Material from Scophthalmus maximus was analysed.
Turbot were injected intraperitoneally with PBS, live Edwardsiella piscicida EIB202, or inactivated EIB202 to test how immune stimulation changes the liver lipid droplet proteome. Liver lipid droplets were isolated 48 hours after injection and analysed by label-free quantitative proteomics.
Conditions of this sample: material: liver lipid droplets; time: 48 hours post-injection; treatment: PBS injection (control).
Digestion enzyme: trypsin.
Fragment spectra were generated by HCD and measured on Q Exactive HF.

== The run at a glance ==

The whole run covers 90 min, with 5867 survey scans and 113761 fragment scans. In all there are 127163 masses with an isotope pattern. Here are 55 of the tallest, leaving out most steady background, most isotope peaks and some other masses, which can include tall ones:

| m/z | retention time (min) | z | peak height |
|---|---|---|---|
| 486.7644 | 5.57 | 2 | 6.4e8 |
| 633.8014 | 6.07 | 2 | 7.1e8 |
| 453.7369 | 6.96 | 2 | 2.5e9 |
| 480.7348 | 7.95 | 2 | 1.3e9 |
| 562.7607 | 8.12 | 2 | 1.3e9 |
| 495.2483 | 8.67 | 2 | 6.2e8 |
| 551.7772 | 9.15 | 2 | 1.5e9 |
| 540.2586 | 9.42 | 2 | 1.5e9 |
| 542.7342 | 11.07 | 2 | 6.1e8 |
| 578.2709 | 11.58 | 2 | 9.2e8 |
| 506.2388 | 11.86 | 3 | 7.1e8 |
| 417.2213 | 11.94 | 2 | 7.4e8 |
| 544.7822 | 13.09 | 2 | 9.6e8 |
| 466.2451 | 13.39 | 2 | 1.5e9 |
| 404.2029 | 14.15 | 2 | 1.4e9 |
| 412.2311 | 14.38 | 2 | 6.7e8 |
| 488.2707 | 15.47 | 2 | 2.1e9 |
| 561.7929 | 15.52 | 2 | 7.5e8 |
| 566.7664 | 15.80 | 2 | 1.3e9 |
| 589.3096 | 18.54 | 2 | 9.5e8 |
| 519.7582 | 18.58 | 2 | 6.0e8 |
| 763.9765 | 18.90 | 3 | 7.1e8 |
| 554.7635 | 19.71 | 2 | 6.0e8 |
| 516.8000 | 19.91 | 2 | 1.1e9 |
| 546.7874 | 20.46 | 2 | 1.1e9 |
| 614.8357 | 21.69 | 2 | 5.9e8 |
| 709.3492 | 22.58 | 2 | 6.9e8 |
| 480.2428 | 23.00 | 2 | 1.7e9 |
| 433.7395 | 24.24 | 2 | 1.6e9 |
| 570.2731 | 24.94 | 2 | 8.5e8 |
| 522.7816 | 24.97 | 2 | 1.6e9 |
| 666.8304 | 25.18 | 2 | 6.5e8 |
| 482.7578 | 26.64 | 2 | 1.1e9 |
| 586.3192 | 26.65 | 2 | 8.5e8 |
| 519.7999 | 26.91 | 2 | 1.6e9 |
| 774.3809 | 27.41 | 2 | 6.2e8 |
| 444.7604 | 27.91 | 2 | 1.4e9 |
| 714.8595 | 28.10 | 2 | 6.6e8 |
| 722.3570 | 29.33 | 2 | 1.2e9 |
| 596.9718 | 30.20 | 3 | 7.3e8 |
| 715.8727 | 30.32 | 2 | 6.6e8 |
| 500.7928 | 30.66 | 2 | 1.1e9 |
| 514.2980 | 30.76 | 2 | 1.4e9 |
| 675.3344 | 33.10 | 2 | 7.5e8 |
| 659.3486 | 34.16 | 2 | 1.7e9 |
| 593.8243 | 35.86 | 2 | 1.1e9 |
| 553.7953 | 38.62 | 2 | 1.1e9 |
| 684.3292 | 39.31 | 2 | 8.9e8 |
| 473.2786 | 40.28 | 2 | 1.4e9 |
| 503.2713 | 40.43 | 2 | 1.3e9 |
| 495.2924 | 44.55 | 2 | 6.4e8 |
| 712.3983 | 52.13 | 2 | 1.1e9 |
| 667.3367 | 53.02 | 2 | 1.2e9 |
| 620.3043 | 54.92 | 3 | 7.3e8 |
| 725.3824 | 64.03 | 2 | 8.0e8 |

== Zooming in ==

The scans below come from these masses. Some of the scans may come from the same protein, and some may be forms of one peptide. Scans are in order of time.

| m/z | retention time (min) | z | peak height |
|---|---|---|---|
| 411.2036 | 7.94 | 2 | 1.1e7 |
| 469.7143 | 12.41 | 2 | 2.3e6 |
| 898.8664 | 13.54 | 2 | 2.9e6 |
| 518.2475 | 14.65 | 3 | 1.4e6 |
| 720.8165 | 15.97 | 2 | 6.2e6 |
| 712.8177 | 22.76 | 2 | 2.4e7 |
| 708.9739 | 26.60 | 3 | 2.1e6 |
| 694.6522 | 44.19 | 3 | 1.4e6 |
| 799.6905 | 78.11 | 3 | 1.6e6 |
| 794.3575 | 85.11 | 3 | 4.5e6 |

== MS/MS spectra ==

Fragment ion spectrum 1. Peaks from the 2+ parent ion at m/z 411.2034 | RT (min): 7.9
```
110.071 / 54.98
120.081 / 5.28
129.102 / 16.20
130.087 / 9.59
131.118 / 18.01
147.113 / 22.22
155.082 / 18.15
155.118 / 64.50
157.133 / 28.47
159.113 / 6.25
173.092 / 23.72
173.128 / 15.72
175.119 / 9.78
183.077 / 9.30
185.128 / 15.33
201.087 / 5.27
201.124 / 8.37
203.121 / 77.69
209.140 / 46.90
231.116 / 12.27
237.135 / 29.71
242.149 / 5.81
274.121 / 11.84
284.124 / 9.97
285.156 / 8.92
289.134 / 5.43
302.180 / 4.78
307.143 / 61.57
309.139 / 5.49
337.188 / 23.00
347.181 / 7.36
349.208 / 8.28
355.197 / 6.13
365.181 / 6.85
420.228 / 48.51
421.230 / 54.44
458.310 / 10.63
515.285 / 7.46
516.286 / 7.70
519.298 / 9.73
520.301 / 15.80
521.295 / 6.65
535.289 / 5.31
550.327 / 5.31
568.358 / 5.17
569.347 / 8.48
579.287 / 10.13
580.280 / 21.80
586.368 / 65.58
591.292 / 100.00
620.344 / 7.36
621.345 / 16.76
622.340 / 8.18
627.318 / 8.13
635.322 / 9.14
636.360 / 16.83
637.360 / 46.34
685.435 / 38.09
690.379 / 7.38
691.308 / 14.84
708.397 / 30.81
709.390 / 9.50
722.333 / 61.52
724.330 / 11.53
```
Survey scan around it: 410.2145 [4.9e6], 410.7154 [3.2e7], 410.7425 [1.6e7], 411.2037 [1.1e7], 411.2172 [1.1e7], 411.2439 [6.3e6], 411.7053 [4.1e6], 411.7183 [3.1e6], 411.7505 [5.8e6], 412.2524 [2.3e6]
Match: VMGNLC[+57.0215]K - 85%; alternatively other - 15%
Labelled peaks:
```
110.071 / 54.98 "unassigned"
120.081 / 5.28 "unassigned"
129.102 / 16.20 "y1-H2O"
130.087 / 9.59 "y1-NH3"
131.118 / 18.01 "unassigned"
147.113 / 22.22 "y1"
155.082 / 18.15 "unassigned"
155.118 / 64.50 "unassigned"
157.133 / 28.47 "unassigned"
159.113 / 6.25 "unassigned"
173.092 / 23.72 "unassigned"
173.128 / 15.72 "unassigned"
175.119 / 9.78 "unassigned"
183.077 / 9.30 "unassigned"
185.128 / 15.33 "unassigned"
201.087 / 5.27 "unassigned"
201.124 / 8.37 "unassigned"
203.121 / 77.69 "a2"
209.140 / 46.90 "unassigned"
231.116 / 12.27 "b2"
237.135 / 29.71 "unassigned"
242.149 / 5.81 "unassigned"
274.121 / 11.84 "unassigned"
284.124 / 9.97 "unassigned"
285.156 / 8.92 "GNL internal"
289.134 / 5.43 "y2-H2O"
302.180 / 4.78 "unassigned"
307.143 / 61.57 "y2"
309.139 / 5.49 "unassigned"
337.188 / 23.00 "unassigned"
347.181 / 7.36 "unassigned"
349.208 / 8.28 "unassigned"
355.197 / 6.13 "unassigned"
365.181 / 6.85 "unassigned"
420.228 / 48.51 "y3"
421.230 / 54.44 "unassigned"
458.310 / 10.63 "unassigned"
515.285 / 7.46 "unassigned"
516.286 / 7.70 "unassigned"
519.298 / 9.73 "unassigned"
520.301 / 15.80 "unassigned"
521.295 / 6.65 "unassigned"
535.289 / 5.31 "unassigned"
550.327 / 5.31 "unassigned"
568.358 / 5.17 "unassigned"
569.347 / 8.48 "unassigned"
579.287 / 10.13 "unassigned"
580.280 / 21.80 "unassigned"
586.368 / 65.58 "unassigned"
591.292 / 100.00 "y5"
620.344 / 7.36 "unassigned"
621.345 / 16.76 "unassigned"
622.340 / 8.18 "unassigned"
627.318 / 8.13 "unassigned"
635.322 / 9.14 "unassigned"
636.360 / 16.83 "unassigned"
637.360 / 46.34 "unassigned"
685.435 / 38.09 "unassigned"
690.379 / 7.38 "unassigned"
691.308 / 14.84 "unassigned"
708.397 / 30.81 "unassigned"
709.390 / 9.50 "unassigned"
722.333 / 61.52 "y6"
724.330 / 11.53 "unassigned"
```

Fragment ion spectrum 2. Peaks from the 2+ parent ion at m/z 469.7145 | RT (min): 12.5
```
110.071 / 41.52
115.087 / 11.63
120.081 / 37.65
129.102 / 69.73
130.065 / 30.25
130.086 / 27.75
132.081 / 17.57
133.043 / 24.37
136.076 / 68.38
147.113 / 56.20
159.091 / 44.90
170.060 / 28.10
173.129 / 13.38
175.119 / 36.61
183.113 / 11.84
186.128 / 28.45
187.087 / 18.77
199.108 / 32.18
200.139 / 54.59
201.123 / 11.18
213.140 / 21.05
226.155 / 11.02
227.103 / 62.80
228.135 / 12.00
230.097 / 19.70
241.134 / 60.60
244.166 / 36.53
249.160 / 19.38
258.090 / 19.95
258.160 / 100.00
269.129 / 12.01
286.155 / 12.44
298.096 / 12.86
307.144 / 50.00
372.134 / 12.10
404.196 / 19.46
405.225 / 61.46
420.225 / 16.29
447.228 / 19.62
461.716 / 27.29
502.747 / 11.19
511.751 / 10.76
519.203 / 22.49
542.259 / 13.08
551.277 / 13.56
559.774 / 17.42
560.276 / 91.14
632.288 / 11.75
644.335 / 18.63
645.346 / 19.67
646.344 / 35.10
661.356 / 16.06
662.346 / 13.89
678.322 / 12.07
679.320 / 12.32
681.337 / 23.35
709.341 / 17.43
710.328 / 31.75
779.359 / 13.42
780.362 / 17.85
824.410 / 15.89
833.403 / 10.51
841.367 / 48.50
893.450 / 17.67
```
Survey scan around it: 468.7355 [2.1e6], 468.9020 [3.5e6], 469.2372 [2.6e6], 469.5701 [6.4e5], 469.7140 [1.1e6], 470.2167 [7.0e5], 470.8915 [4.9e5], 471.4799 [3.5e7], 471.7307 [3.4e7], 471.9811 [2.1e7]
Match: PC[+57.0215]NFIC[+57.0215]K - 75%; alternatively PC[+57.0215]NFLC[+57.0215]K - 25%
These differ only by I and L, which have the same mass.
Labelled peaks (top candidate):
```
110.071 / 41.52 "unassigned"
115.087 / 11.63 "unassigned"
120.081 / 37.65 "F immonium"
129.102 / 69.73 "y1-H2O"
130.065 / 30.25 "unassigned"
130.086 / 27.75 "y1-NH3"
132.081 / 17.57 "unassigned"
133.043 / 24.37 "C(cam) immonium"
136.076 / 68.38 "unassigned"
147.113 / 56.20 "y1"
159.091 / 44.90 "unassigned"
170.060 / 28.10 "unassigned"
173.129 / 13.38 "unassigned"
175.119 / 36.61 "unassigned"
183.113 / 11.84 "unassigned"
186.128 / 28.45 "unassigned"
187.087 / 18.77 "unassigned"
199.108 / 32.18 "unassigned"
200.139 / 54.59 "unassigned"
201.123 / 11.18 "unassigned"
213.140 / 21.05 "unassigned"
226.155 / 11.02 "unassigned"
227.103 / 62.80 "unassigned"
228.135 / 12.00 "unassigned"
230.097 / 19.70 "a2"
241.134 / 60.60 "unassigned"
244.166 / 36.53 "unassigned"
249.160 / 19.38 "unassigned"
258.090 / 19.95 "b2"
258.160 / 100.00 "unassigned"
269.129 / 12.01 "unassigned"
286.155 / 12.44 "unassigned"
298.096 / 12.86 "unassigned"
307.144 / 50.00 "y2"
372.134 / 12.10 "b3"
404.196 / 19.46 "unassigned"
405.225 / 61.46 "unassigned"
420.225 / 16.29 "y3"
447.228 / 19.62 "unassigned"
461.716 / 27.29 "unassigned"
502.747 / 11.19 "unassigned"
511.751 / 10.76 "unassigned"
519.203 / 22.49 "b4"
542.259 / 13.08 "unassigned"
551.277 / 13.56 "unassigned"
559.774 / 17.42 "unassigned"
560.276 / 91.14 "unassigned"
632.288 / 11.75 "b5"
644.335 / 18.63 "unassigned"
645.346 / 19.67 "unassigned"
646.344 / 35.10 "unassigned"
661.356 / 16.06 "unassigned"
662.346 / 13.89 "unassigned"
678.322 / 12.07 "unassigned"
679.320 / 12.32 "unassigned"
681.337 / 23.35 "y5"
709.341 / 17.43 "unassigned"
710.328 / 31.75 "unassigned"
779.359 / 13.42 "unassigned"
780.362 / 17.85 "unassigned"
824.410 / 15.89 "unassigned"
833.403 / 10.51 "unassigned"
841.367 / 48.50 "y6"
893.450 / 17.67 "unassigned"
```

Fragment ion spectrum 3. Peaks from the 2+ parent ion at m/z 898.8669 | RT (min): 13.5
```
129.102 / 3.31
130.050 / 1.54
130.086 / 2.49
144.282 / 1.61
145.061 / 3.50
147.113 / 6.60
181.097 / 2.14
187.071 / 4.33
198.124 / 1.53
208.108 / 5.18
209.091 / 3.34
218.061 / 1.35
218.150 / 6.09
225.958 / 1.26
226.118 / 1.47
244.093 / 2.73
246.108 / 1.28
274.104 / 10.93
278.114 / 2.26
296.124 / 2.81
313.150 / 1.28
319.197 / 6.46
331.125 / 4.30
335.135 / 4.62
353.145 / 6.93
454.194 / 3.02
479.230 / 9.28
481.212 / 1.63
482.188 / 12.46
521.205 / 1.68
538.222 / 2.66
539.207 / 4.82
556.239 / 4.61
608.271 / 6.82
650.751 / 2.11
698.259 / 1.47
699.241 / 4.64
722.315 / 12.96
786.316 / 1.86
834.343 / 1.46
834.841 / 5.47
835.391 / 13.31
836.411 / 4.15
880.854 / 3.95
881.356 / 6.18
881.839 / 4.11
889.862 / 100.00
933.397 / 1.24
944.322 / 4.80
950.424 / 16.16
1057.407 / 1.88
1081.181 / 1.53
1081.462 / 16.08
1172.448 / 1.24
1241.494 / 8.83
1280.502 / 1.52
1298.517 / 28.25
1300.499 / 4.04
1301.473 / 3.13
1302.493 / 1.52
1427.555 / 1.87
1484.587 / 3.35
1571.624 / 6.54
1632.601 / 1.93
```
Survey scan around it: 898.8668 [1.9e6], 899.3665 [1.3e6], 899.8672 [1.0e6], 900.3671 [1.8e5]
Match: QPSGEGC[+57.0215]MDLNEC[+57.0215]TAK - 99%
Labelled peaks:
```
129.102 / 3.31 "y1-H2O"
130.050 / 1.54 "unassigned"
130.086 / 2.49 "y1-NH3"
144.282 / 1.61 "unassigned"
145.061 / 3.50 "SG internal"
147.113 / 6.60 "y1"
181.097 / 2.14 "unassigned"
187.071 / 4.33 "GE internal"
198.124 / 1.53 "a2"
208.108 / 5.18 "b2-H2O"
209.091 / 3.34 "b2-NH3"
218.061 / 1.35 "GC[+57.0215] internal"
218.150 / 6.09 "y2"
225.958 / 1.26 "unassigned"
226.118 / 1.47 "b2"
244.093 / 2.73 "NE internal"
246.108 / 1.28 "unassigned"
274.104 / 10.93 "SGE internal"
278.114 / 2.26 "unassigned"
296.124 / 2.81 "b3-NH3"
313.150 / 1.28 "b3"
319.197 / 6.46 "y3"
331.125 / 4.30 "SGEG internal"
335.135 / 4.62 "unassigned"
353.145 / 6.93 "b4-NH3"
454.194 / 3.02 "unassigned"
479.230 / 9.28 "y4"
481.212 / 1.63 "b5-H2O"
482.188 / 12.46 "b5-NH3"
521.205 / 1.68 "unassigned"
538.222 / 2.66 "b6-H2O"
539.207 / 4.82 "b6-NH3"
556.239 / 4.61 "b6"
608.271 / 6.82 "y5"
650.751 / 2.11 "unassigned"
698.259 / 1.47 "b7-H2O"
699.241 / 4.64 "b7-NH3"
722.315 / 12.96 "y6"
786.316 / 1.86 "y14++"
834.343 / 1.46 "unassigned"
834.841 / 5.47 "y15++"
835.391 / 13.31 "y7"
836.411 / 4.15 "unassigned"
880.854 / 3.95 "unassigned"
881.356 / 6.18 "unassigned"
881.839 / 4.11 "unassigned"
889.862 / 100.00 "prec-H2O++"
933.397 / 1.24 "y8-NH3"
944.322 / 4.80 "b9-H2O"
950.424 / 16.16 "y8"
1057.407 / 1.88 "b10-H2O"
1081.181 / 1.53 "unassigned"
1081.462 / 16.08 "y9"
1172.448 / 1.24 "b11-NH3"
1241.494 / 8.83 "y10"
1280.502 / 1.52 "y11-H2O"
1298.517 / 28.25 "y11"
1300.499 / 4.04 "b12-H2O"
1301.473 / 3.13 "b12-NH3"
1302.493 / 1.52 "unassigned"
1427.555 / 1.87 "y12"
1484.587 / 3.35 "y13"
1571.624 / 6.54 "y14"
1632.601 / 1.93 "b15-H2O"
```

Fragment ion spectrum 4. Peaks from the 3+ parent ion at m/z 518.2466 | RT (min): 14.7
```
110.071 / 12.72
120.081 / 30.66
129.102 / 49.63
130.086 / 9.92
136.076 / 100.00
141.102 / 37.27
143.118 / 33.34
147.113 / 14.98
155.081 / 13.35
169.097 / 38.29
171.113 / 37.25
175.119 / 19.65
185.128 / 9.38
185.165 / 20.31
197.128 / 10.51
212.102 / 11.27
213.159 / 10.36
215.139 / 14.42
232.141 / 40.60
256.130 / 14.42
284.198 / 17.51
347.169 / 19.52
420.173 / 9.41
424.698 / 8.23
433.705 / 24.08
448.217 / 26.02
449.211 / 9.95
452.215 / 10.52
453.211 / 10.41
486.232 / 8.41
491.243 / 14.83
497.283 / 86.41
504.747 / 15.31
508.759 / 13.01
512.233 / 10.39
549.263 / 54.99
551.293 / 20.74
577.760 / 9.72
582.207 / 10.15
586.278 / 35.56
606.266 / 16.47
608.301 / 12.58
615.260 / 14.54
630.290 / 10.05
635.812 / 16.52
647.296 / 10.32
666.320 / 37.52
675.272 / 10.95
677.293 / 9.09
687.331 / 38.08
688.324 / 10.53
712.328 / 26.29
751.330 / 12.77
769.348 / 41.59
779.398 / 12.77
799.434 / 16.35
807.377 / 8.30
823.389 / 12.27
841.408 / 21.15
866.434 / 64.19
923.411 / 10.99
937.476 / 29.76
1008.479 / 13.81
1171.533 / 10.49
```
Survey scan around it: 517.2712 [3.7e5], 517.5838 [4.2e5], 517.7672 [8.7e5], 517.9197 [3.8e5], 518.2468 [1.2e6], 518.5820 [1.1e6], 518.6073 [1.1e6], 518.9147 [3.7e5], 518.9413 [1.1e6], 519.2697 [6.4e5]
Match: KMC[+57.0215]PLGPGYTTDGR - 99%
Labelled peaks:
```
110.071 / 12.72 "unassigned"
120.081 / 30.66 "unassigned"
129.102 / 49.63 "unassigned"
130.086 / 9.92 "unassigned"
136.076 / 100.00 "Y immonium"
141.102 / 37.27 "unassigned"
143.118 / 33.34 "unassigned"
147.113 / 14.98 "unassigned"
155.081 / 13.35 "unassigned"
169.097 / 38.29 "unassigned"
171.113 / 37.25 "unassigned"
175.119 / 19.65 "y1"
185.128 / 9.38 "unassigned"
185.165 / 20.31 "unassigned"
197.128 / 10.51 "unassigned"
212.102 / 11.27 "GPG internal"
213.159 / 10.36 "unassigned"
215.139 / 14.42 "unassigned"
232.141 / 40.60 "y2"
256.130 / 14.42 "unassigned"
284.198 / 17.51 "unassigned"
347.169 / 19.52 "y3"
420.173 / 9.41 "b3"
424.698 / 8.23 "y8-H2O++"
433.705 / 24.08 "y8++"
448.217 / 26.02 "y4"
449.211 / 9.95 "unassigned"
452.215 / 10.52 "unassigned"
453.211 / 10.41 "y9-H2O++"
486.232 / 8.41 "unassigned"
491.243 / 14.83 "unassigned"
497.283 / 86.41 "unassigned"
504.747 / 15.31 "unassigned"
508.759 / 13.01 "unassigned"
512.233 / 10.39 "unassigned"
549.263 / 54.99 "y5"
551.293 / 20.74 "unassigned"
577.760 / 9.72 "unassigned"
582.207 / 10.15 "unassigned"
586.278 / 35.56 "unassigned"
606.266 / 16.47 "unassigned"
608.301 / 12.58 "unassigned"
615.260 / 14.54 "unassigned"
630.290 / 10.05 "unassigned"
635.812 / 16.52 "unassigned"
647.296 / 10.32 "y12++"
666.320 / 37.52 "unassigned"
675.272 / 10.95 "unassigned"
677.293 / 9.09 "unassigned"
687.331 / 38.08 "b6"
688.324 / 10.53 "unassigned"
712.328 / 26.29 "y6"
751.330 / 12.77 "y7-H2O"
769.348 / 41.59 "y7"
779.398 / 12.77 "unassigned"
799.434 / 16.35 "unassigned"
807.377 / 8.30 "unassigned"
823.389 / 12.27 "b8-H2O"
841.408 / 21.15 "b8"
866.434 / 64.19 "unassigned"
923.411 / 10.99 "unassigned"
937.476 / 29.76 "unassigned"
1008.479 / 13.81 "unassigned"
1171.533 / 10.49 "unassigned"
```

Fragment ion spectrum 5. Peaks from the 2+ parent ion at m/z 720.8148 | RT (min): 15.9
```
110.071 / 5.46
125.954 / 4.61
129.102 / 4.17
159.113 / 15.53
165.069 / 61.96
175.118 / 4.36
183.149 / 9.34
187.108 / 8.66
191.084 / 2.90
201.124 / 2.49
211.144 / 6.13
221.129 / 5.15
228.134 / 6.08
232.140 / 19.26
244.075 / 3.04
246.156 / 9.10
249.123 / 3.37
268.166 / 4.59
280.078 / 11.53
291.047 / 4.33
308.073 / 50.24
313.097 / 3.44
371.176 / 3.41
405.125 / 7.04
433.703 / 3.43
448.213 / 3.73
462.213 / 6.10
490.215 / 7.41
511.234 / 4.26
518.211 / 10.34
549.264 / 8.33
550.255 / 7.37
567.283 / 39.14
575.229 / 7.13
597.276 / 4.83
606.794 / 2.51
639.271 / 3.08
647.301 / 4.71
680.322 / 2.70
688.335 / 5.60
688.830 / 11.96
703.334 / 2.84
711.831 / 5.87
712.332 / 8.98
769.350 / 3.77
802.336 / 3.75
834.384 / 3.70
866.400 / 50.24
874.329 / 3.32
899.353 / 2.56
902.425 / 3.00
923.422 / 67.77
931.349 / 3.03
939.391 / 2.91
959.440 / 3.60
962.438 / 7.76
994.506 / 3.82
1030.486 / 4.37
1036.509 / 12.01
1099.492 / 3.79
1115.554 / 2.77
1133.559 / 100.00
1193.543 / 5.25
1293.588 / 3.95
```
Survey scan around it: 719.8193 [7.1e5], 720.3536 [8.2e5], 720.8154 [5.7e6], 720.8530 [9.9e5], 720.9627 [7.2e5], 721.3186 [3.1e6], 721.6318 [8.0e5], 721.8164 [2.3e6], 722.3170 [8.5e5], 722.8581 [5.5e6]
Relative to scan 4, the neutral mass is about 112.10 Da lighter. The peaks in common include that scan's y1, y2, y4, y5, y6, y7, y8++ and y12++. Moved by the same mass: scan 4's b3 to 308.073 (b2 here), b6 to 575.229 (b5 here).
Match: M[+15.9949]C[+57.0215]PLGPGYTTDGR - 99%
Labelled peaks:
```
110.071 / 5.46 "unassigned"
125.954 / 4.61 "unassigned"
129.102 / 4.17 "unassigned"
159.113 / 15.53 "unassigned"
165.069 / 61.96 "unassigned"
175.118 / 4.36 "y1"
183.149 / 9.34 "PL-CO internal"
187.108 / 8.66 "unassigned"
191.084 / 2.90 "unassigned"
201.124 / 2.49 "unassigned"
211.144 / 6.13 "PL internal"
221.129 / 5.15 "unassigned"
228.134 / 6.08 "unassigned"
232.140 / 19.26 "y2"
244.075 / 3.04 "b2-CH4SO"
246.156 / 9.10 "unassigned"
249.123 / 3.37 "unassigned"
268.166 / 4.59 "PLG internal"
280.078 / 11.53 "a2"
291.047 / 4.33 "unassigned"
308.073 / 50.24 "b2"
313.097 / 3.44 "unassigned"
371.176 / 3.41 "C[+57.0215]PL internal"
405.125 / 7.04 "b3"
433.703 / 3.43 "y8++"
448.213 / 3.73 "y4"
462.213 / 6.10 "y9++"
490.215 / 7.41 "a4"
511.234 / 4.26 "b5-CH4SO"
518.211 / 10.34 "b4"
549.264 / 8.33 "y5"
550.255 / 7.37 "unassigned"
567.283 / 39.14 "y11++"
575.229 / 7.13 "b5"
597.276 / 4.83 "unassigned"
606.794 / 2.51 "unassigned"
639.271 / 3.08 "unassigned"
647.301 / 4.71 "y12++"
680.322 / 2.70 "unassigned"
688.335 / 5.60 "unassigned"
688.830 / 11.96 "unassigned"
703.334 / 2.84 "unassigned"
711.831 / 5.87 "unassigned"
712.332 / 8.98 "y6"
769.350 / 3.77 "y7"
802.336 / 3.75 "unassigned"
834.384 / 3.70 "unassigned"
866.400 / 50.24 "y8"
874.329 / 3.32 "unassigned"
899.353 / 2.56 "unassigned"
902.425 / 3.00 "unassigned"
923.422 / 67.77 "y9"
931.349 / 3.03 "unassigned"
939.391 / 2.91 "unassigned"
959.440 / 3.60 "unassigned"
962.438 / 7.76 "unassigned"
994.506 / 3.82 "unassigned"
1030.486 / 4.37 "unassigned"
1036.509 / 12.01 "y10"
1099.492 / 3.79 "unassigned"
1115.554 / 2.77 "y11-H2O"
1133.559 / 100.00 "y11"
1193.543 / 5.25 "unassigned"
1293.588 / 3.95 "y12"
```

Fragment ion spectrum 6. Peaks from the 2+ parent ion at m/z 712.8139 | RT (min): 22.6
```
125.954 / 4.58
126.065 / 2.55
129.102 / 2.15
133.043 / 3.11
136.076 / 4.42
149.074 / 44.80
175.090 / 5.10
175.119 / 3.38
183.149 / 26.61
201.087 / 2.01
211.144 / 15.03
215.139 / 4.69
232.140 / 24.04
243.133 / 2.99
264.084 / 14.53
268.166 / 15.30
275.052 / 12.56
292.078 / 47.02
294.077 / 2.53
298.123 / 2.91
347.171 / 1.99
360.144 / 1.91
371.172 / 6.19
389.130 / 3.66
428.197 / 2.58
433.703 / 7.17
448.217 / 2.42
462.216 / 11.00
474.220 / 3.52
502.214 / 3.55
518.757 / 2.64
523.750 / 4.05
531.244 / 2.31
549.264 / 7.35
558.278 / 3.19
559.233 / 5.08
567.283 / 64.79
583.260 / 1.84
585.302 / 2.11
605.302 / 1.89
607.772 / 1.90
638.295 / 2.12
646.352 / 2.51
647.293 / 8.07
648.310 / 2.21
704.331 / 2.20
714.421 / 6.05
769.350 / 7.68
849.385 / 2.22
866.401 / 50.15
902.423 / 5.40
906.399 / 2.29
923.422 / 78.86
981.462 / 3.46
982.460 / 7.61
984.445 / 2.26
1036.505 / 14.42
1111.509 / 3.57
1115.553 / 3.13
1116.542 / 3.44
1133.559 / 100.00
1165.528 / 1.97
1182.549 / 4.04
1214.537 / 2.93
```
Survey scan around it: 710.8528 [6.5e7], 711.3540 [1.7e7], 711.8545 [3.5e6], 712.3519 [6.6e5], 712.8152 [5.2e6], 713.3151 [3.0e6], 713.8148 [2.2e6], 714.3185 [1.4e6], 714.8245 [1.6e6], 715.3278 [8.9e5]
Against scan 5, the neutral mass is about 16.00 Da lighter. Recurring here: scan 5's y8, y8++, y9, y9++, y10, y11, y11++ and y12++. Shifted by that mass: scan 5's b2 to 292.078, b3 to 389.130, b4 to 502.214, b5 to 559.233.
Match: MC[+57.0215]PLGPGYTTDGR - 90%
Labelled peaks:
```
125.954 / 4.58 "unassigned"
126.065 / 2.55 "unassigned"
129.102 / 2.15 "unassigned"
133.043 / 3.11 "C(cam) immonium"
136.076 / 4.42 "Y immonium"
149.074 / 44.80 "unassigned"
175.090 / 5.10 "unassigned"
175.119 / 3.38 "y1"
183.149 / 26.61 "PL-CO internal"
201.087 / 2.01 "unassigned"
211.144 / 15.03 "PL internal"
215.139 / 4.69 "unassigned"
232.140 / 24.04 "y2"
243.133 / 2.99 "unassigned"
264.084 / 14.53 "a2"
268.166 / 15.30 "PLG internal"
275.052 / 12.56 "unassigned"
292.078 / 47.02 "b2"
294.077 / 2.53 "unassigned"
298.123 / 2.91 "unassigned"
347.171 / 1.99 "y3"
360.144 / 1.91 "unassigned"
371.172 / 6.19 "C[+57.0215]PL internal"
389.130 / 3.66 "b3"
428.197 / 2.58 "C[+57.0215]PLG internal"
433.703 / 7.17 "y8++"
448.217 / 2.42 "y4"
462.216 / 11.00 "y9++"
474.220 / 3.52 "a4"
502.214 / 3.55 "b4"
518.757 / 2.64 "y10++"
523.750 / 4.05 "unassigned"
531.244 / 2.31 "a5"
549.264 / 7.35 "y5"
558.278 / 3.19 "y11-H2O++"
559.233 / 5.08 "b5"
567.283 / 64.79 "y11++"
583.260 / 1.84 "unassigned"
585.302 / 2.11 "PLGPGY internal"
605.302 / 1.89 "unassigned"
607.772 / 1.90 "unassigned"
638.295 / 2.12 "y12-H2O++"
646.352 / 2.51 "unassigned"
647.293 / 8.07 "y12++"
648.310 / 2.21 "unassigned"
704.331 / 2.20 "unassigned"
714.421 / 6.05 "unassigned"
769.350 / 7.68 "y7"
849.385 / 2.22 "y8-NH3"
866.401 / 50.15 "y8"
902.423 / 5.40 "unassigned"
906.399 / 2.29 "y9-NH3"
923.422 / 78.86 "y9"
981.462 / 3.46 "unassigned"
982.460 / 7.61 "unassigned"
984.445 / 2.26 "unassigned"
1036.505 / 14.42 "y10"
1111.509 / 3.57 "unassigned"
1115.553 / 3.13 "y11-H2O"
1116.542 / 3.44 "y11-NH3"
1133.559 / 100.00 "y11"
1165.528 / 1.97 "unassigned"
1182.549 / 4.04 "unassigned"
1214.537 / 2.93 "unassigned"
```

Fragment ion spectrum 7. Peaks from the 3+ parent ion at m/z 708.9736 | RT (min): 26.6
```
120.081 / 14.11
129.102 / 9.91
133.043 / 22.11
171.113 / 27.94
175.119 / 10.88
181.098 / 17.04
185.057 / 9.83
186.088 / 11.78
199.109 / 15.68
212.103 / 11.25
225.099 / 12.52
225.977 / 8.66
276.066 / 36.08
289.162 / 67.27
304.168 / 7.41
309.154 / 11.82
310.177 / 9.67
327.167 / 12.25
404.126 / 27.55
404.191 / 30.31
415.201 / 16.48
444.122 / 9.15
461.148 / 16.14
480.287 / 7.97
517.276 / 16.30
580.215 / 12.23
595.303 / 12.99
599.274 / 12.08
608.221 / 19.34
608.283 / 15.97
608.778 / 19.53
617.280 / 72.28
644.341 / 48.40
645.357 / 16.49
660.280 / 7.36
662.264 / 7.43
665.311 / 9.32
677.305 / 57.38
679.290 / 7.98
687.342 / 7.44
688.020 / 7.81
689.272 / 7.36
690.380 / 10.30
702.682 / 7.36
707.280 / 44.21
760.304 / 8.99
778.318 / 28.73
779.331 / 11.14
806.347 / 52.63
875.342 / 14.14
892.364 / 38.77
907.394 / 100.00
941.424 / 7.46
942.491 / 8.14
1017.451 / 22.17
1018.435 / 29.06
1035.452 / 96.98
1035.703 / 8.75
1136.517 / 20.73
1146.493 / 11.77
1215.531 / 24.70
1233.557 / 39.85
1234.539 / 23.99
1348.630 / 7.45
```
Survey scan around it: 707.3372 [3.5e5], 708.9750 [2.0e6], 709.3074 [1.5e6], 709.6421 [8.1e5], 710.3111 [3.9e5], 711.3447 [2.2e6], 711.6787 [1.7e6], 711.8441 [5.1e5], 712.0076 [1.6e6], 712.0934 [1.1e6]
Match: C[+57.0215]DQGFVANPTQTEC[+57.0215]IDNR - 99%
Labelled peaks:
```
120.081 / 14.11 "F immonium"
129.102 / 9.91 "unassigned"
133.043 / 22.11 "a1"
171.113 / 27.94 "VA internal"
175.119 / 10.88 "y1"
181.098 / 17.04 "PT-H2O internal"
185.057 / 9.83 "unassigned"
186.088 / 11.78 "QG internal"
199.109 / 15.68 "PT internal"
212.103 / 11.25 "NP internal"
225.099 / 12.52 "unassigned"
225.977 / 8.66 "unassigned"
276.066 / 36.08 "b2"
289.162 / 67.27 "y2"
304.168 / 7.41 "GFV internal"
309.154 / 11.82 "PTQ-H2O internal"
310.177 / 9.67 "unassigned"
327.167 / 12.25 "PTQ internal"
404.126 / 27.55 "b3"
404.191 / 30.31 "y3"
415.201 / 16.48 "unassigned"
444.122 / 9.15 "b4-NH3"
461.148 / 16.14 "b4"
480.287 / 7.97 "unassigned"
517.276 / 16.30 "y4"
580.215 / 12.23 "unassigned"
595.303 / 12.99 "unassigned"
599.274 / 12.08 "unassigned"
608.221 / 19.34 "b5"
608.283 / 15.97 "y10-H2O++"
608.778 / 19.53 "y10-NH3++"
617.280 / 72.28 "y10++"
644.341 / 48.40 "unassigned"
645.357 / 16.49 "unassigned"
660.280 / 7.36 "y5-NH3"
662.264 / 7.43 "unassigned"
665.311 / 9.32 "unassigned"
677.305 / 57.38 "y5"
679.290 / 7.98 "a6"
687.342 / 7.44 "unassigned"
688.020 / 7.81 "unassigned"
689.272 / 7.36 "b6-H2O"
690.380 / 10.30 "unassigned"
702.682 / 7.36 "unassigned"
707.280 / 44.21 "b6"
760.304 / 8.99 "b7-H2O"
778.318 / 28.73 "b7"
779.331 / 11.14 "unassigned"
806.347 / 52.63 "y6"
875.342 / 14.14 "b8-NH3"
892.364 / 38.77 "b8"
907.394 / 100.00 "y7"
941.424 / 7.46 "unassigned"
942.491 / 8.14 "unassigned"
1017.451 / 22.17 "y8-H2O"
1018.435 / 29.06 "y8-NH3"
1035.452 / 96.98 "y8"
1035.703 / 8.75 "unassigned"
1136.517 / 20.73 "y9"
1146.493 / 11.77 "unassigned"
1215.531 / 24.70 "y10-H2O"
1233.557 / 39.85 "y10"
1234.539 / 23.99 "unassigned"
1348.630 / 7.45 "unassigned"
```

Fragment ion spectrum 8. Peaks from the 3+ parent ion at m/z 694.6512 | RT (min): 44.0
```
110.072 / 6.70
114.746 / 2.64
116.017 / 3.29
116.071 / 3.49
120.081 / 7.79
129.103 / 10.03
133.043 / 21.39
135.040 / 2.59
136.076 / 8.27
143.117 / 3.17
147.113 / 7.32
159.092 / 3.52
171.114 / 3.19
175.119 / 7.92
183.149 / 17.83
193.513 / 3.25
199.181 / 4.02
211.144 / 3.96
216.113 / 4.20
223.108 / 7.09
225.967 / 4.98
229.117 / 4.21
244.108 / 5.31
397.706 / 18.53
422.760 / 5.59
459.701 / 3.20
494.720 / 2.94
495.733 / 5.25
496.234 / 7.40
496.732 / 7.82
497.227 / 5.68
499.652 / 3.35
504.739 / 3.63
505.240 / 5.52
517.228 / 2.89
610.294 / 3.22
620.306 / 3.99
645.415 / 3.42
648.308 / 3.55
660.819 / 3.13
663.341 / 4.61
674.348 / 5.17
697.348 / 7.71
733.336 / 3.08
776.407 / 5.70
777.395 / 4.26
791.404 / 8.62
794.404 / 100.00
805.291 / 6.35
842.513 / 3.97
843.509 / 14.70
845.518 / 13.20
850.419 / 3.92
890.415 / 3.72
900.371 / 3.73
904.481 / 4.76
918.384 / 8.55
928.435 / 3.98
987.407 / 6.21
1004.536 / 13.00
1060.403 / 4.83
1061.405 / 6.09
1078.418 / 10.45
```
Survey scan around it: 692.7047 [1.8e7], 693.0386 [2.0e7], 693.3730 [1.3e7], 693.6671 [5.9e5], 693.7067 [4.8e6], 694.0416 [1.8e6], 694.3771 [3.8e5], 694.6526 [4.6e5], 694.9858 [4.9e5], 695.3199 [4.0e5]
Match: GWGTNC[+57.0215]ELC[+57.0215]PLPGTTQYK - 90%
Labelled peaks:
```
110.072 / 6.70 "unassigned"
114.746 / 2.64 "unassigned"
116.017 / 3.29 "unassigned"
116.071 / 3.49 "unassigned"
120.081 / 7.79 "unassigned"
129.103 / 10.03 "y1-H2O"
133.043 / 21.39 "C(cam) immonium"
135.040 / 2.59 "unassigned"
136.076 / 8.27 "Y immonium"
143.117 / 3.17 "unassigned"
147.113 / 7.32 "y1"
159.092 / 3.52 "W immonium"
171.114 / 3.19 "unassigned"
175.119 / 7.92 "unassigned"
183.149 / 17.83 "PL-CO internal"
193.513 / 3.25 "unassigned"
199.181 / 4.02 "unassigned"
211.144 / 3.96 "PL internal"
216.113 / 4.20 "a2"
223.108 / 7.09 "unassigned"
225.967 / 4.98 "unassigned"
229.117 / 4.21 "unassigned"
244.108 / 5.31 "b2"
397.706 / 18.53 "y7++"
422.760 / 5.59 "unassigned"
459.701 / 3.20 "unassigned"
494.720 / 2.94 "unassigned"
495.733 / 5.25 "unassigned"
496.234 / 7.40 "unassigned"
496.732 / 7.82 "unassigned"
497.227 / 5.68 "unassigned"
499.652 / 3.35 "unassigned"
504.739 / 3.63 "unassigned"
505.240 / 5.52 "unassigned"
517.228 / 2.89 "unassigned"
610.294 / 3.22 "unassigned"
620.306 / 3.99 "unassigned"
645.415 / 3.42 "unassigned"
648.308 / 3.55 "unassigned"
660.819 / 3.13 "unassigned"
663.341 / 4.61 "unassigned"
674.348 / 5.17 "unassigned"
697.348 / 7.71 "y6"
733.336 / 3.08 "unassigned"
776.407 / 5.70 "unassigned"
777.395 / 4.26 "unassigned"
791.404 / 8.62 "unassigned"
794.404 / 100.00 "y7"
805.291 / 6.35 "b7"
842.513 / 3.97 "unassigned"
843.509 / 14.70 "unassigned"
845.518 / 13.20 "unassigned"
850.419 / 3.92 "unassigned"
890.415 / 3.72 "unassigned"
900.371 / 3.73 "b8-H2O"
904.481 / 4.76 "unassigned"
918.384 / 8.55 "b8"
928.435 / 3.98 "unassigned"
987.407 / 6.21 "unassigned"
1004.536 / 13.00 "y9"
1060.403 / 4.83 "b9-H2O"
1061.405 / 6.09 "b9-H2O 13C"
1078.418 / 10.45 "b9"
```

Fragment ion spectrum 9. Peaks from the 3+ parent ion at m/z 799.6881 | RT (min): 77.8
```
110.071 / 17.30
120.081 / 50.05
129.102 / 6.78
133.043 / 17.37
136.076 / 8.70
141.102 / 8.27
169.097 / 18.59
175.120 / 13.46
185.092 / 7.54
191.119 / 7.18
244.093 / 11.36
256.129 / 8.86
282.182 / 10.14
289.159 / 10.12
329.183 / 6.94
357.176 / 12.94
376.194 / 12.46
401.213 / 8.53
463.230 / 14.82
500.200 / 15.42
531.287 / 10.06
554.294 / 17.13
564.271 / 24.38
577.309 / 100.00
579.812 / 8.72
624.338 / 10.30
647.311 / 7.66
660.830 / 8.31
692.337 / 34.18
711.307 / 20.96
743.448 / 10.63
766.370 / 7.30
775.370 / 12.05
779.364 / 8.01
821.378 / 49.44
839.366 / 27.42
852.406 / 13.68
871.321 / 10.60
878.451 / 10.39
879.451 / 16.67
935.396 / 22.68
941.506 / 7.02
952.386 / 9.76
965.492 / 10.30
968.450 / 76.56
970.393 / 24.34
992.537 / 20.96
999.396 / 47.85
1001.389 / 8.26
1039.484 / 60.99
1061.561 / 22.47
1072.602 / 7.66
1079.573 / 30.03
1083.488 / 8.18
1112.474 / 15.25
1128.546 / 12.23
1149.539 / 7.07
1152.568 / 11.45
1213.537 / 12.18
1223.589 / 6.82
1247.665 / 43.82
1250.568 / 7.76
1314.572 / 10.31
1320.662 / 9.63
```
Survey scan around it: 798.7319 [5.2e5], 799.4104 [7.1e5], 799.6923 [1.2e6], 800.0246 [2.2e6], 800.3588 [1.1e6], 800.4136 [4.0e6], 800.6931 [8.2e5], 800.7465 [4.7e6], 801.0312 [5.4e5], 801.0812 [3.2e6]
Match: EGFC[+57.0215]FTEVLTTLC[+57.0215]QM[+15.9949]TSSNR - 99%
Labelled peaks:
```
110.071 / 17.30 "unassigned"
120.081 / 50.05 "F immonium"
129.102 / 6.78 "unassigned"
133.043 / 17.37 "C(cam) immonium"
136.076 / 8.70 "unassigned"
141.102 / 8.27 "unassigned"
169.097 / 18.59 "unassigned"
175.120 / 13.46 "y1"
185.092 / 7.54 "unassigned"
191.119 / 7.18 "unassigned"
244.093 / 11.36 "unassigned"
256.129 / 8.86 "unassigned"
282.182 / 10.14 "unassigned"
289.159 / 10.12 "y2"
329.183 / 6.94 "unassigned"
357.176 / 12.94 "unassigned"
376.194 / 12.46 "y3"
401.213 / 8.53 "unassigned"
463.230 / 14.82 "y4"
500.200 / 15.42 "y8++"
531.287 / 10.06 "unassigned"
554.294 / 17.13 "unassigned"
564.271 / 24.38 "y5"
577.309 / 100.00 "unassigned"
579.812 / 8.72 "unassigned"
624.338 / 10.30 "unassigned"
647.311 / 7.66 "y6-CH4SO"
660.830 / 8.31 "unassigned"
692.337 / 34.18 "unassigned"
711.307 / 20.96 "y6"
743.448 / 10.63 "unassigned"
766.370 / 7.30 "unassigned"
775.370 / 12.05 "y7-CH4SO"
779.364 / 8.01 "unassigned"
821.378 / 49.44 "unassigned"
839.366 / 27.42 "y7"
852.406 / 13.68 "unassigned"
871.321 / 10.60 "b7"
878.451 / 10.39 "unassigned"
879.451 / 16.67 "unassigned"
935.396 / 22.68 "y8-CH4SO"
941.506 / 7.02 "unassigned"
952.386 / 9.76 "b8-H2O"
965.492 / 10.30 "unassigned"
968.450 / 76.56 "unassigned"
970.393 / 24.34 "b8"
992.537 / 20.96 "unassigned"
999.396 / 47.85 "y8"
1001.389 / 8.26 "unassigned"
1039.484 / 60.99 "unassigned"
1061.561 / 22.47 "unassigned"
1072.602 / 7.66 "unassigned"
1079.573 / 30.03 "unassigned"
1083.488 / 8.18 "b9"
1112.474 / 15.25 "y9"
1128.546 / 12.23 "unassigned"
1149.539 / 7.07 "unassigned"
1152.568 / 11.45 "unassigned"
1213.537 / 12.18 "y10"
1223.589 / 6.82 "unassigned"
1247.665 / 43.82 "unassigned"
1250.568 / 7.76 "y11-CH4SO"
1314.572 / 10.31 "y11"
1320.662 / 9.63 "unassigned"
```
Another precursor seems to contribute: LGASPQPDLLSPALAFEDPSAFR, 3+, precursor 800.42. Ions: 329.183 (b4); 554.294 (b6); 577.309 (y5); 692.337 (y6); 766.370 (b8); 821.378 (y7); 879.451 (b9); 968.450 (y8); 992.537 (b10); 1039.484 (y9); 1079.573 (b11); 1152.568 (y10); 1247.665 (b13); 1320.662 (y12)

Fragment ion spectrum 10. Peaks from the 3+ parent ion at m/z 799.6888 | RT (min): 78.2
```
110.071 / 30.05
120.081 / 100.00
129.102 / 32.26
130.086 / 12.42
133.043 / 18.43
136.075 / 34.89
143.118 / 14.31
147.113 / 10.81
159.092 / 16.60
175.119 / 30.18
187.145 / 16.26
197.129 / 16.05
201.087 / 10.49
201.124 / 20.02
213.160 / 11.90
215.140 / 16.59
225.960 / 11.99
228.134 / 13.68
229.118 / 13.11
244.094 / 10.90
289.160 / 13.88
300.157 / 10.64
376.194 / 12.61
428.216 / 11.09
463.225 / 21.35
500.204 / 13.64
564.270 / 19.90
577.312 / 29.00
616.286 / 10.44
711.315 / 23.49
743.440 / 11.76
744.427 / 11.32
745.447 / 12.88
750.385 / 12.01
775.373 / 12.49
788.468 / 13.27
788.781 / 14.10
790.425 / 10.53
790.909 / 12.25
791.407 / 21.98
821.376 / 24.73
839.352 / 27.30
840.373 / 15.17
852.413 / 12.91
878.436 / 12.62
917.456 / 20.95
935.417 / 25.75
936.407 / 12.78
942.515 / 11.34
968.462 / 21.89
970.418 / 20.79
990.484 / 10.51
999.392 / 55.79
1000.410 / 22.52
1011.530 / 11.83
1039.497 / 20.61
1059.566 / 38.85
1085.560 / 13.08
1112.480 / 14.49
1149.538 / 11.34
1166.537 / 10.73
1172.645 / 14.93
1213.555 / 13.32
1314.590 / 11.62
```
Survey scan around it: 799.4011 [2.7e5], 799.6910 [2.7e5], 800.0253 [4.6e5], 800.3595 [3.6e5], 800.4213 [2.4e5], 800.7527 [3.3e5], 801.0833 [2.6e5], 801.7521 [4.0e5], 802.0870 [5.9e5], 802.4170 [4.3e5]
The same precursor as scan 9 and at about the same time. Shared peaks include that scan's y4, y5, y6, y7, y8, y8++, y9 and y11.
Match: EGFC[+57.0215]FTEVLTTLC[+57.0215]QM[+15.9949]TSSNR - 99%
Labelled peaks:
```
110.071 / 30.05 "unassigned"
120.081 / 100.00 "F immonium"
129.102 / 32.26 "unassigned"
130.086 / 12.42 "unassigned"
133.043 / 18.43 "C(cam) immonium"
136.075 / 34.89 "unassigned"
143.118 / 14.31 "unassigned"
147.113 / 10.81 "unassigned"
159.092 / 16.60 "unassigned"
175.119 / 30.18 "y1"
187.145 / 16.26 "unassigned"
197.129 / 16.05 "unassigned"
201.087 / 10.49 "unassigned"
201.124 / 20.02 "unassigned"
213.160 / 11.90 "unassigned"
215.140 / 16.59 "unassigned"
225.960 / 11.99 "unassigned"
228.134 / 13.68 "unassigned"
229.118 / 13.11 "unassigned"
244.094 / 10.90 "unassigned"
289.160 / 13.88 "y2"
300.157 / 10.64 "unassigned"
376.194 / 12.61 "y3"
428.216 / 11.09 "unassigned"
463.225 / 21.35 "y4"
500.204 / 13.64 "y8++"
564.270 / 19.90 "y5"
577.312 / 29.00 "unassigned"
616.286 / 10.44 "unassigned"
711.315 / 23.49 "y6"
743.440 / 11.76 "unassigned"
744.427 / 11.32 "unassigned"
745.447 / 12.88 "unassigned"
750.385 / 12.01 "unassigned"
775.373 / 12.49 "y7-CH4SO"
788.468 / 13.27 "unassigned"
788.781 / 14.10 "unassigned"
790.425 / 10.53 "unassigned"
790.909 / 12.25 "unassigned"
791.407 / 21.98 "unassigned"
821.376 / 24.73 "unassigned"
839.352 / 27.30 "y7"
840.373 / 15.17 "unassigned"
852.413 / 12.91 "unassigned"
878.436 / 12.62 "unassigned"
917.456 / 20.95 "unassigned"
935.417 / 25.75 "unassigned"
936.407 / 12.78 "unassigned"
942.515 / 11.34 "unassigned"
968.462 / 21.89 "unassigned"
970.418 / 20.79 "unassigned"
990.484 / 10.51 "unassigned"
999.392 / 55.79 "y8"
1000.410 / 22.52 "unassigned"
1011.530 / 11.83 "unassigned"
1039.497 / 20.61 "unassigned"
1059.566 / 38.85 "unassigned"
1085.560 / 13.08 "unassigned"
1112.480 / 14.49 "y9"
1149.538 / 11.34 "unassigned"
1166.537 / 10.73 "b10-H2O"
1172.645 / 14.93 "unassigned"
1213.555 / 13.32 "unassigned"
1314.590 / 11.62 "y11"
```

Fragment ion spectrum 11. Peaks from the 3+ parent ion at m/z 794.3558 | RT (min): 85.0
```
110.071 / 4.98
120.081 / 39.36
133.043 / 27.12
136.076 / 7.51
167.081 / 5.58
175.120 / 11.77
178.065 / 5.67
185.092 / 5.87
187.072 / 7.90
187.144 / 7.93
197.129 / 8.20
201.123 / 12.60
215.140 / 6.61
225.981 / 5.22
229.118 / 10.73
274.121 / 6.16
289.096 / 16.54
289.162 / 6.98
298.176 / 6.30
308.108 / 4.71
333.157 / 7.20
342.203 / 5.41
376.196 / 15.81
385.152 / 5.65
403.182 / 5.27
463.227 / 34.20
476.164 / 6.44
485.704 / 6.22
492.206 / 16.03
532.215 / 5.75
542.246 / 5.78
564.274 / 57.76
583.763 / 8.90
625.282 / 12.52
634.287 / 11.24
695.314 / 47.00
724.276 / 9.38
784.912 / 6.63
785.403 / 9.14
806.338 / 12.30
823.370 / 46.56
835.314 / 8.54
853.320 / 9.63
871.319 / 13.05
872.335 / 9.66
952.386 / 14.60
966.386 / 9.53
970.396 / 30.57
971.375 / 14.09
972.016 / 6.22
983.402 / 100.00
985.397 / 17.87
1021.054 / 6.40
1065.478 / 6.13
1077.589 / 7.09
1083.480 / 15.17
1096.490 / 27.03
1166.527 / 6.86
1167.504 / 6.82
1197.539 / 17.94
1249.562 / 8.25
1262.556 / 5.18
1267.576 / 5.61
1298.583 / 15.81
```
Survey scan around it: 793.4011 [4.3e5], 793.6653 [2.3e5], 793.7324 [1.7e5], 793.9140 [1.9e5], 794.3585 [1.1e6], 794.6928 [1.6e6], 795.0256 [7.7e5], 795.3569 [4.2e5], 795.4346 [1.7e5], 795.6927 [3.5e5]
Compared with scan 9, the neutral mass is about 16.00 Da lighter. Shared peaks include scan 9's b7, b8, b9, y1, y2, y3, y4 and y5. Shifted by that mass, divided by the ion's charge: that scan's y6 to 695.314, y7 to 823.370, y8 to 983.402, y8++ to 492.206, y9 to 1096.490.
Match: EGFC[+57.0215]FTEVLTTLC[+57.0215]QMTSSNR - 99%
Labelled peaks:
```
110.071 / 4.98 "unassigned"
120.081 / 39.36 "F immonium"
133.043 / 27.12 "C(cam) immonium"
136.076 / 7.51 "unassigned"
167.081 / 5.58 "unassigned"
175.120 / 11.77 "y1"
178.065 / 5.67 "unassigned"
185.092 / 5.87 "unassigned"
187.072 / 7.90 "b2"
187.144 / 7.93 "LT-CO internal"
197.129 / 8.20 "LT-H2O internal"
201.123 / 12.60 "EV-CO internal"
215.140 / 6.61 "LT internal"
225.981 / 5.22 "unassigned"
229.118 / 10.73 "EV internal"
274.121 / 6.16 "LC[+57.0215] internal"
289.096 / 16.54 "C[+57.0215]Q internal"
289.162 / 6.98 "y2"
298.176 / 6.30 "unassigned"
308.108 / 4.71 "FC[+57.0215] internal"
333.157 / 7.20 "unassigned"
342.203 / 5.41 "EVL internal"
376.196 / 15.81 "y3"
385.152 / 5.65 "unassigned"
403.182 / 5.27 "y7-H2O++"
463.227 / 34.20 "y4"
476.164 / 6.44 "b4-H2O"
485.704 / 6.22 "unassigned"
492.206 / 16.03 "y8++"
532.215 / 5.75 "unassigned"
542.246 / 5.78 "unassigned"
564.274 / 57.76 "y5"
583.763 / 8.90 "unassigned"
625.282 / 12.52 "unassigned"
634.287 / 11.24 "unassigned"
695.314 / 47.00 "y6"
724.276 / 9.38 "b6-H2O"
784.912 / 6.63 "unassigned"
785.403 / 9.14 "unassigned"
806.338 / 12.30 "y7-NH3"
823.370 / 46.56 "y7"
835.314 / 8.54 "unassigned"
853.320 / 9.63 "b7-H2O"
871.319 / 13.05 "b7"
872.335 / 9.66 "unassigned"
952.386 / 14.60 "b8-H2O"
966.386 / 9.53 "y8-NH3"
970.396 / 30.57 "b8"
971.375 / 14.09 "unassigned"
972.016 / 6.22 "unassigned"
983.402 / 100.00 "y8"
985.397 / 17.87 "unassigned"
1021.054 / 6.40 "unassigned"
1065.478 / 6.13 "b9-H2O"
1077.589 / 7.09 "unassigned"
1083.480 / 15.17 "b9"
1096.490 / 27.03 "y9"
1166.527 / 6.86 "b10-H2O"
1167.504 / 6.82 "unassigned"
1197.539 / 17.94 "y10"
1249.562 / 8.25 "unassigned"
1262.556 / 5.18 "unassigned"
1267.576 / 5.61 "b11-H2O"
1298.583 / 15.81 "y11"
```

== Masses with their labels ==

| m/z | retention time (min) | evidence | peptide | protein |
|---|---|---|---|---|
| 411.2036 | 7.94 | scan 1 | VMGNLC[+57.0215]K | Fibrillin-1 (A0A2U9BBN6) |
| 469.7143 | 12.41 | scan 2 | PC[+57.0215]NFIC[+57.0215]K (I or L uncertain) | Fibrillin-1 (A0A2U9BBN6) |
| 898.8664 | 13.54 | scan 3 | QPSGEGC[+57.0215]MDLNEC[+57.0215]TAK | Fibrillin-1 (A0A2U9BBN6) |
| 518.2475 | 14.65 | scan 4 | KMC[+57.0215]PLGPGYTTDGR | Fibrillin-1 (A0A2U9BBN6) |
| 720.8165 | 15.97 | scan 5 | M[+15.9949]C[+57.0215]PLGPGYTTDGR | Fibrillin-1 (A0A2U9BBN6) |
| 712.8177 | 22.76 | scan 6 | MC[+57.0215]PLGPGYTTDGR | Fibrillin-1 (A0A2U9BBN6) |
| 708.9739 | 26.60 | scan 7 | C[+57.0215]DQGFVANPTQTEC[+57.0215]IDNR | Fibrillin-1 (A0A2U9BBN6) |
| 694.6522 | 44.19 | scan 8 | GWGTNC[+57.0215]ELC[+57.0215]PLPGTTQYK | Fibrillin-1 (A0A2U9BBN6) |
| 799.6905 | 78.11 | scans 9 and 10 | EGFC[+57.0215]FTEVLTTLC[+57.0215]QM[+15.9949]TSSNR | Fibrillin-1 (A0A2U9BBN6) |
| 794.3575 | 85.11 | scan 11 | EGFC[+57.0215]FTEVLTTLC[+57.0215]QMTSSNR | Fibrillin-1 (A0A2U9BBN6) |

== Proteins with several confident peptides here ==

- Scans 1, 2, 3, 4, 5, 6, 7, 8, 9, 10 and 11: 8 peptides of Fibrillin-1 (SMAX5B_012734, A0A2U9BBN6). These scans cover residues 2324-2339, 2359-2396, 2411-2442, 2449-2455 and 2495-2501 of its 2913 residues.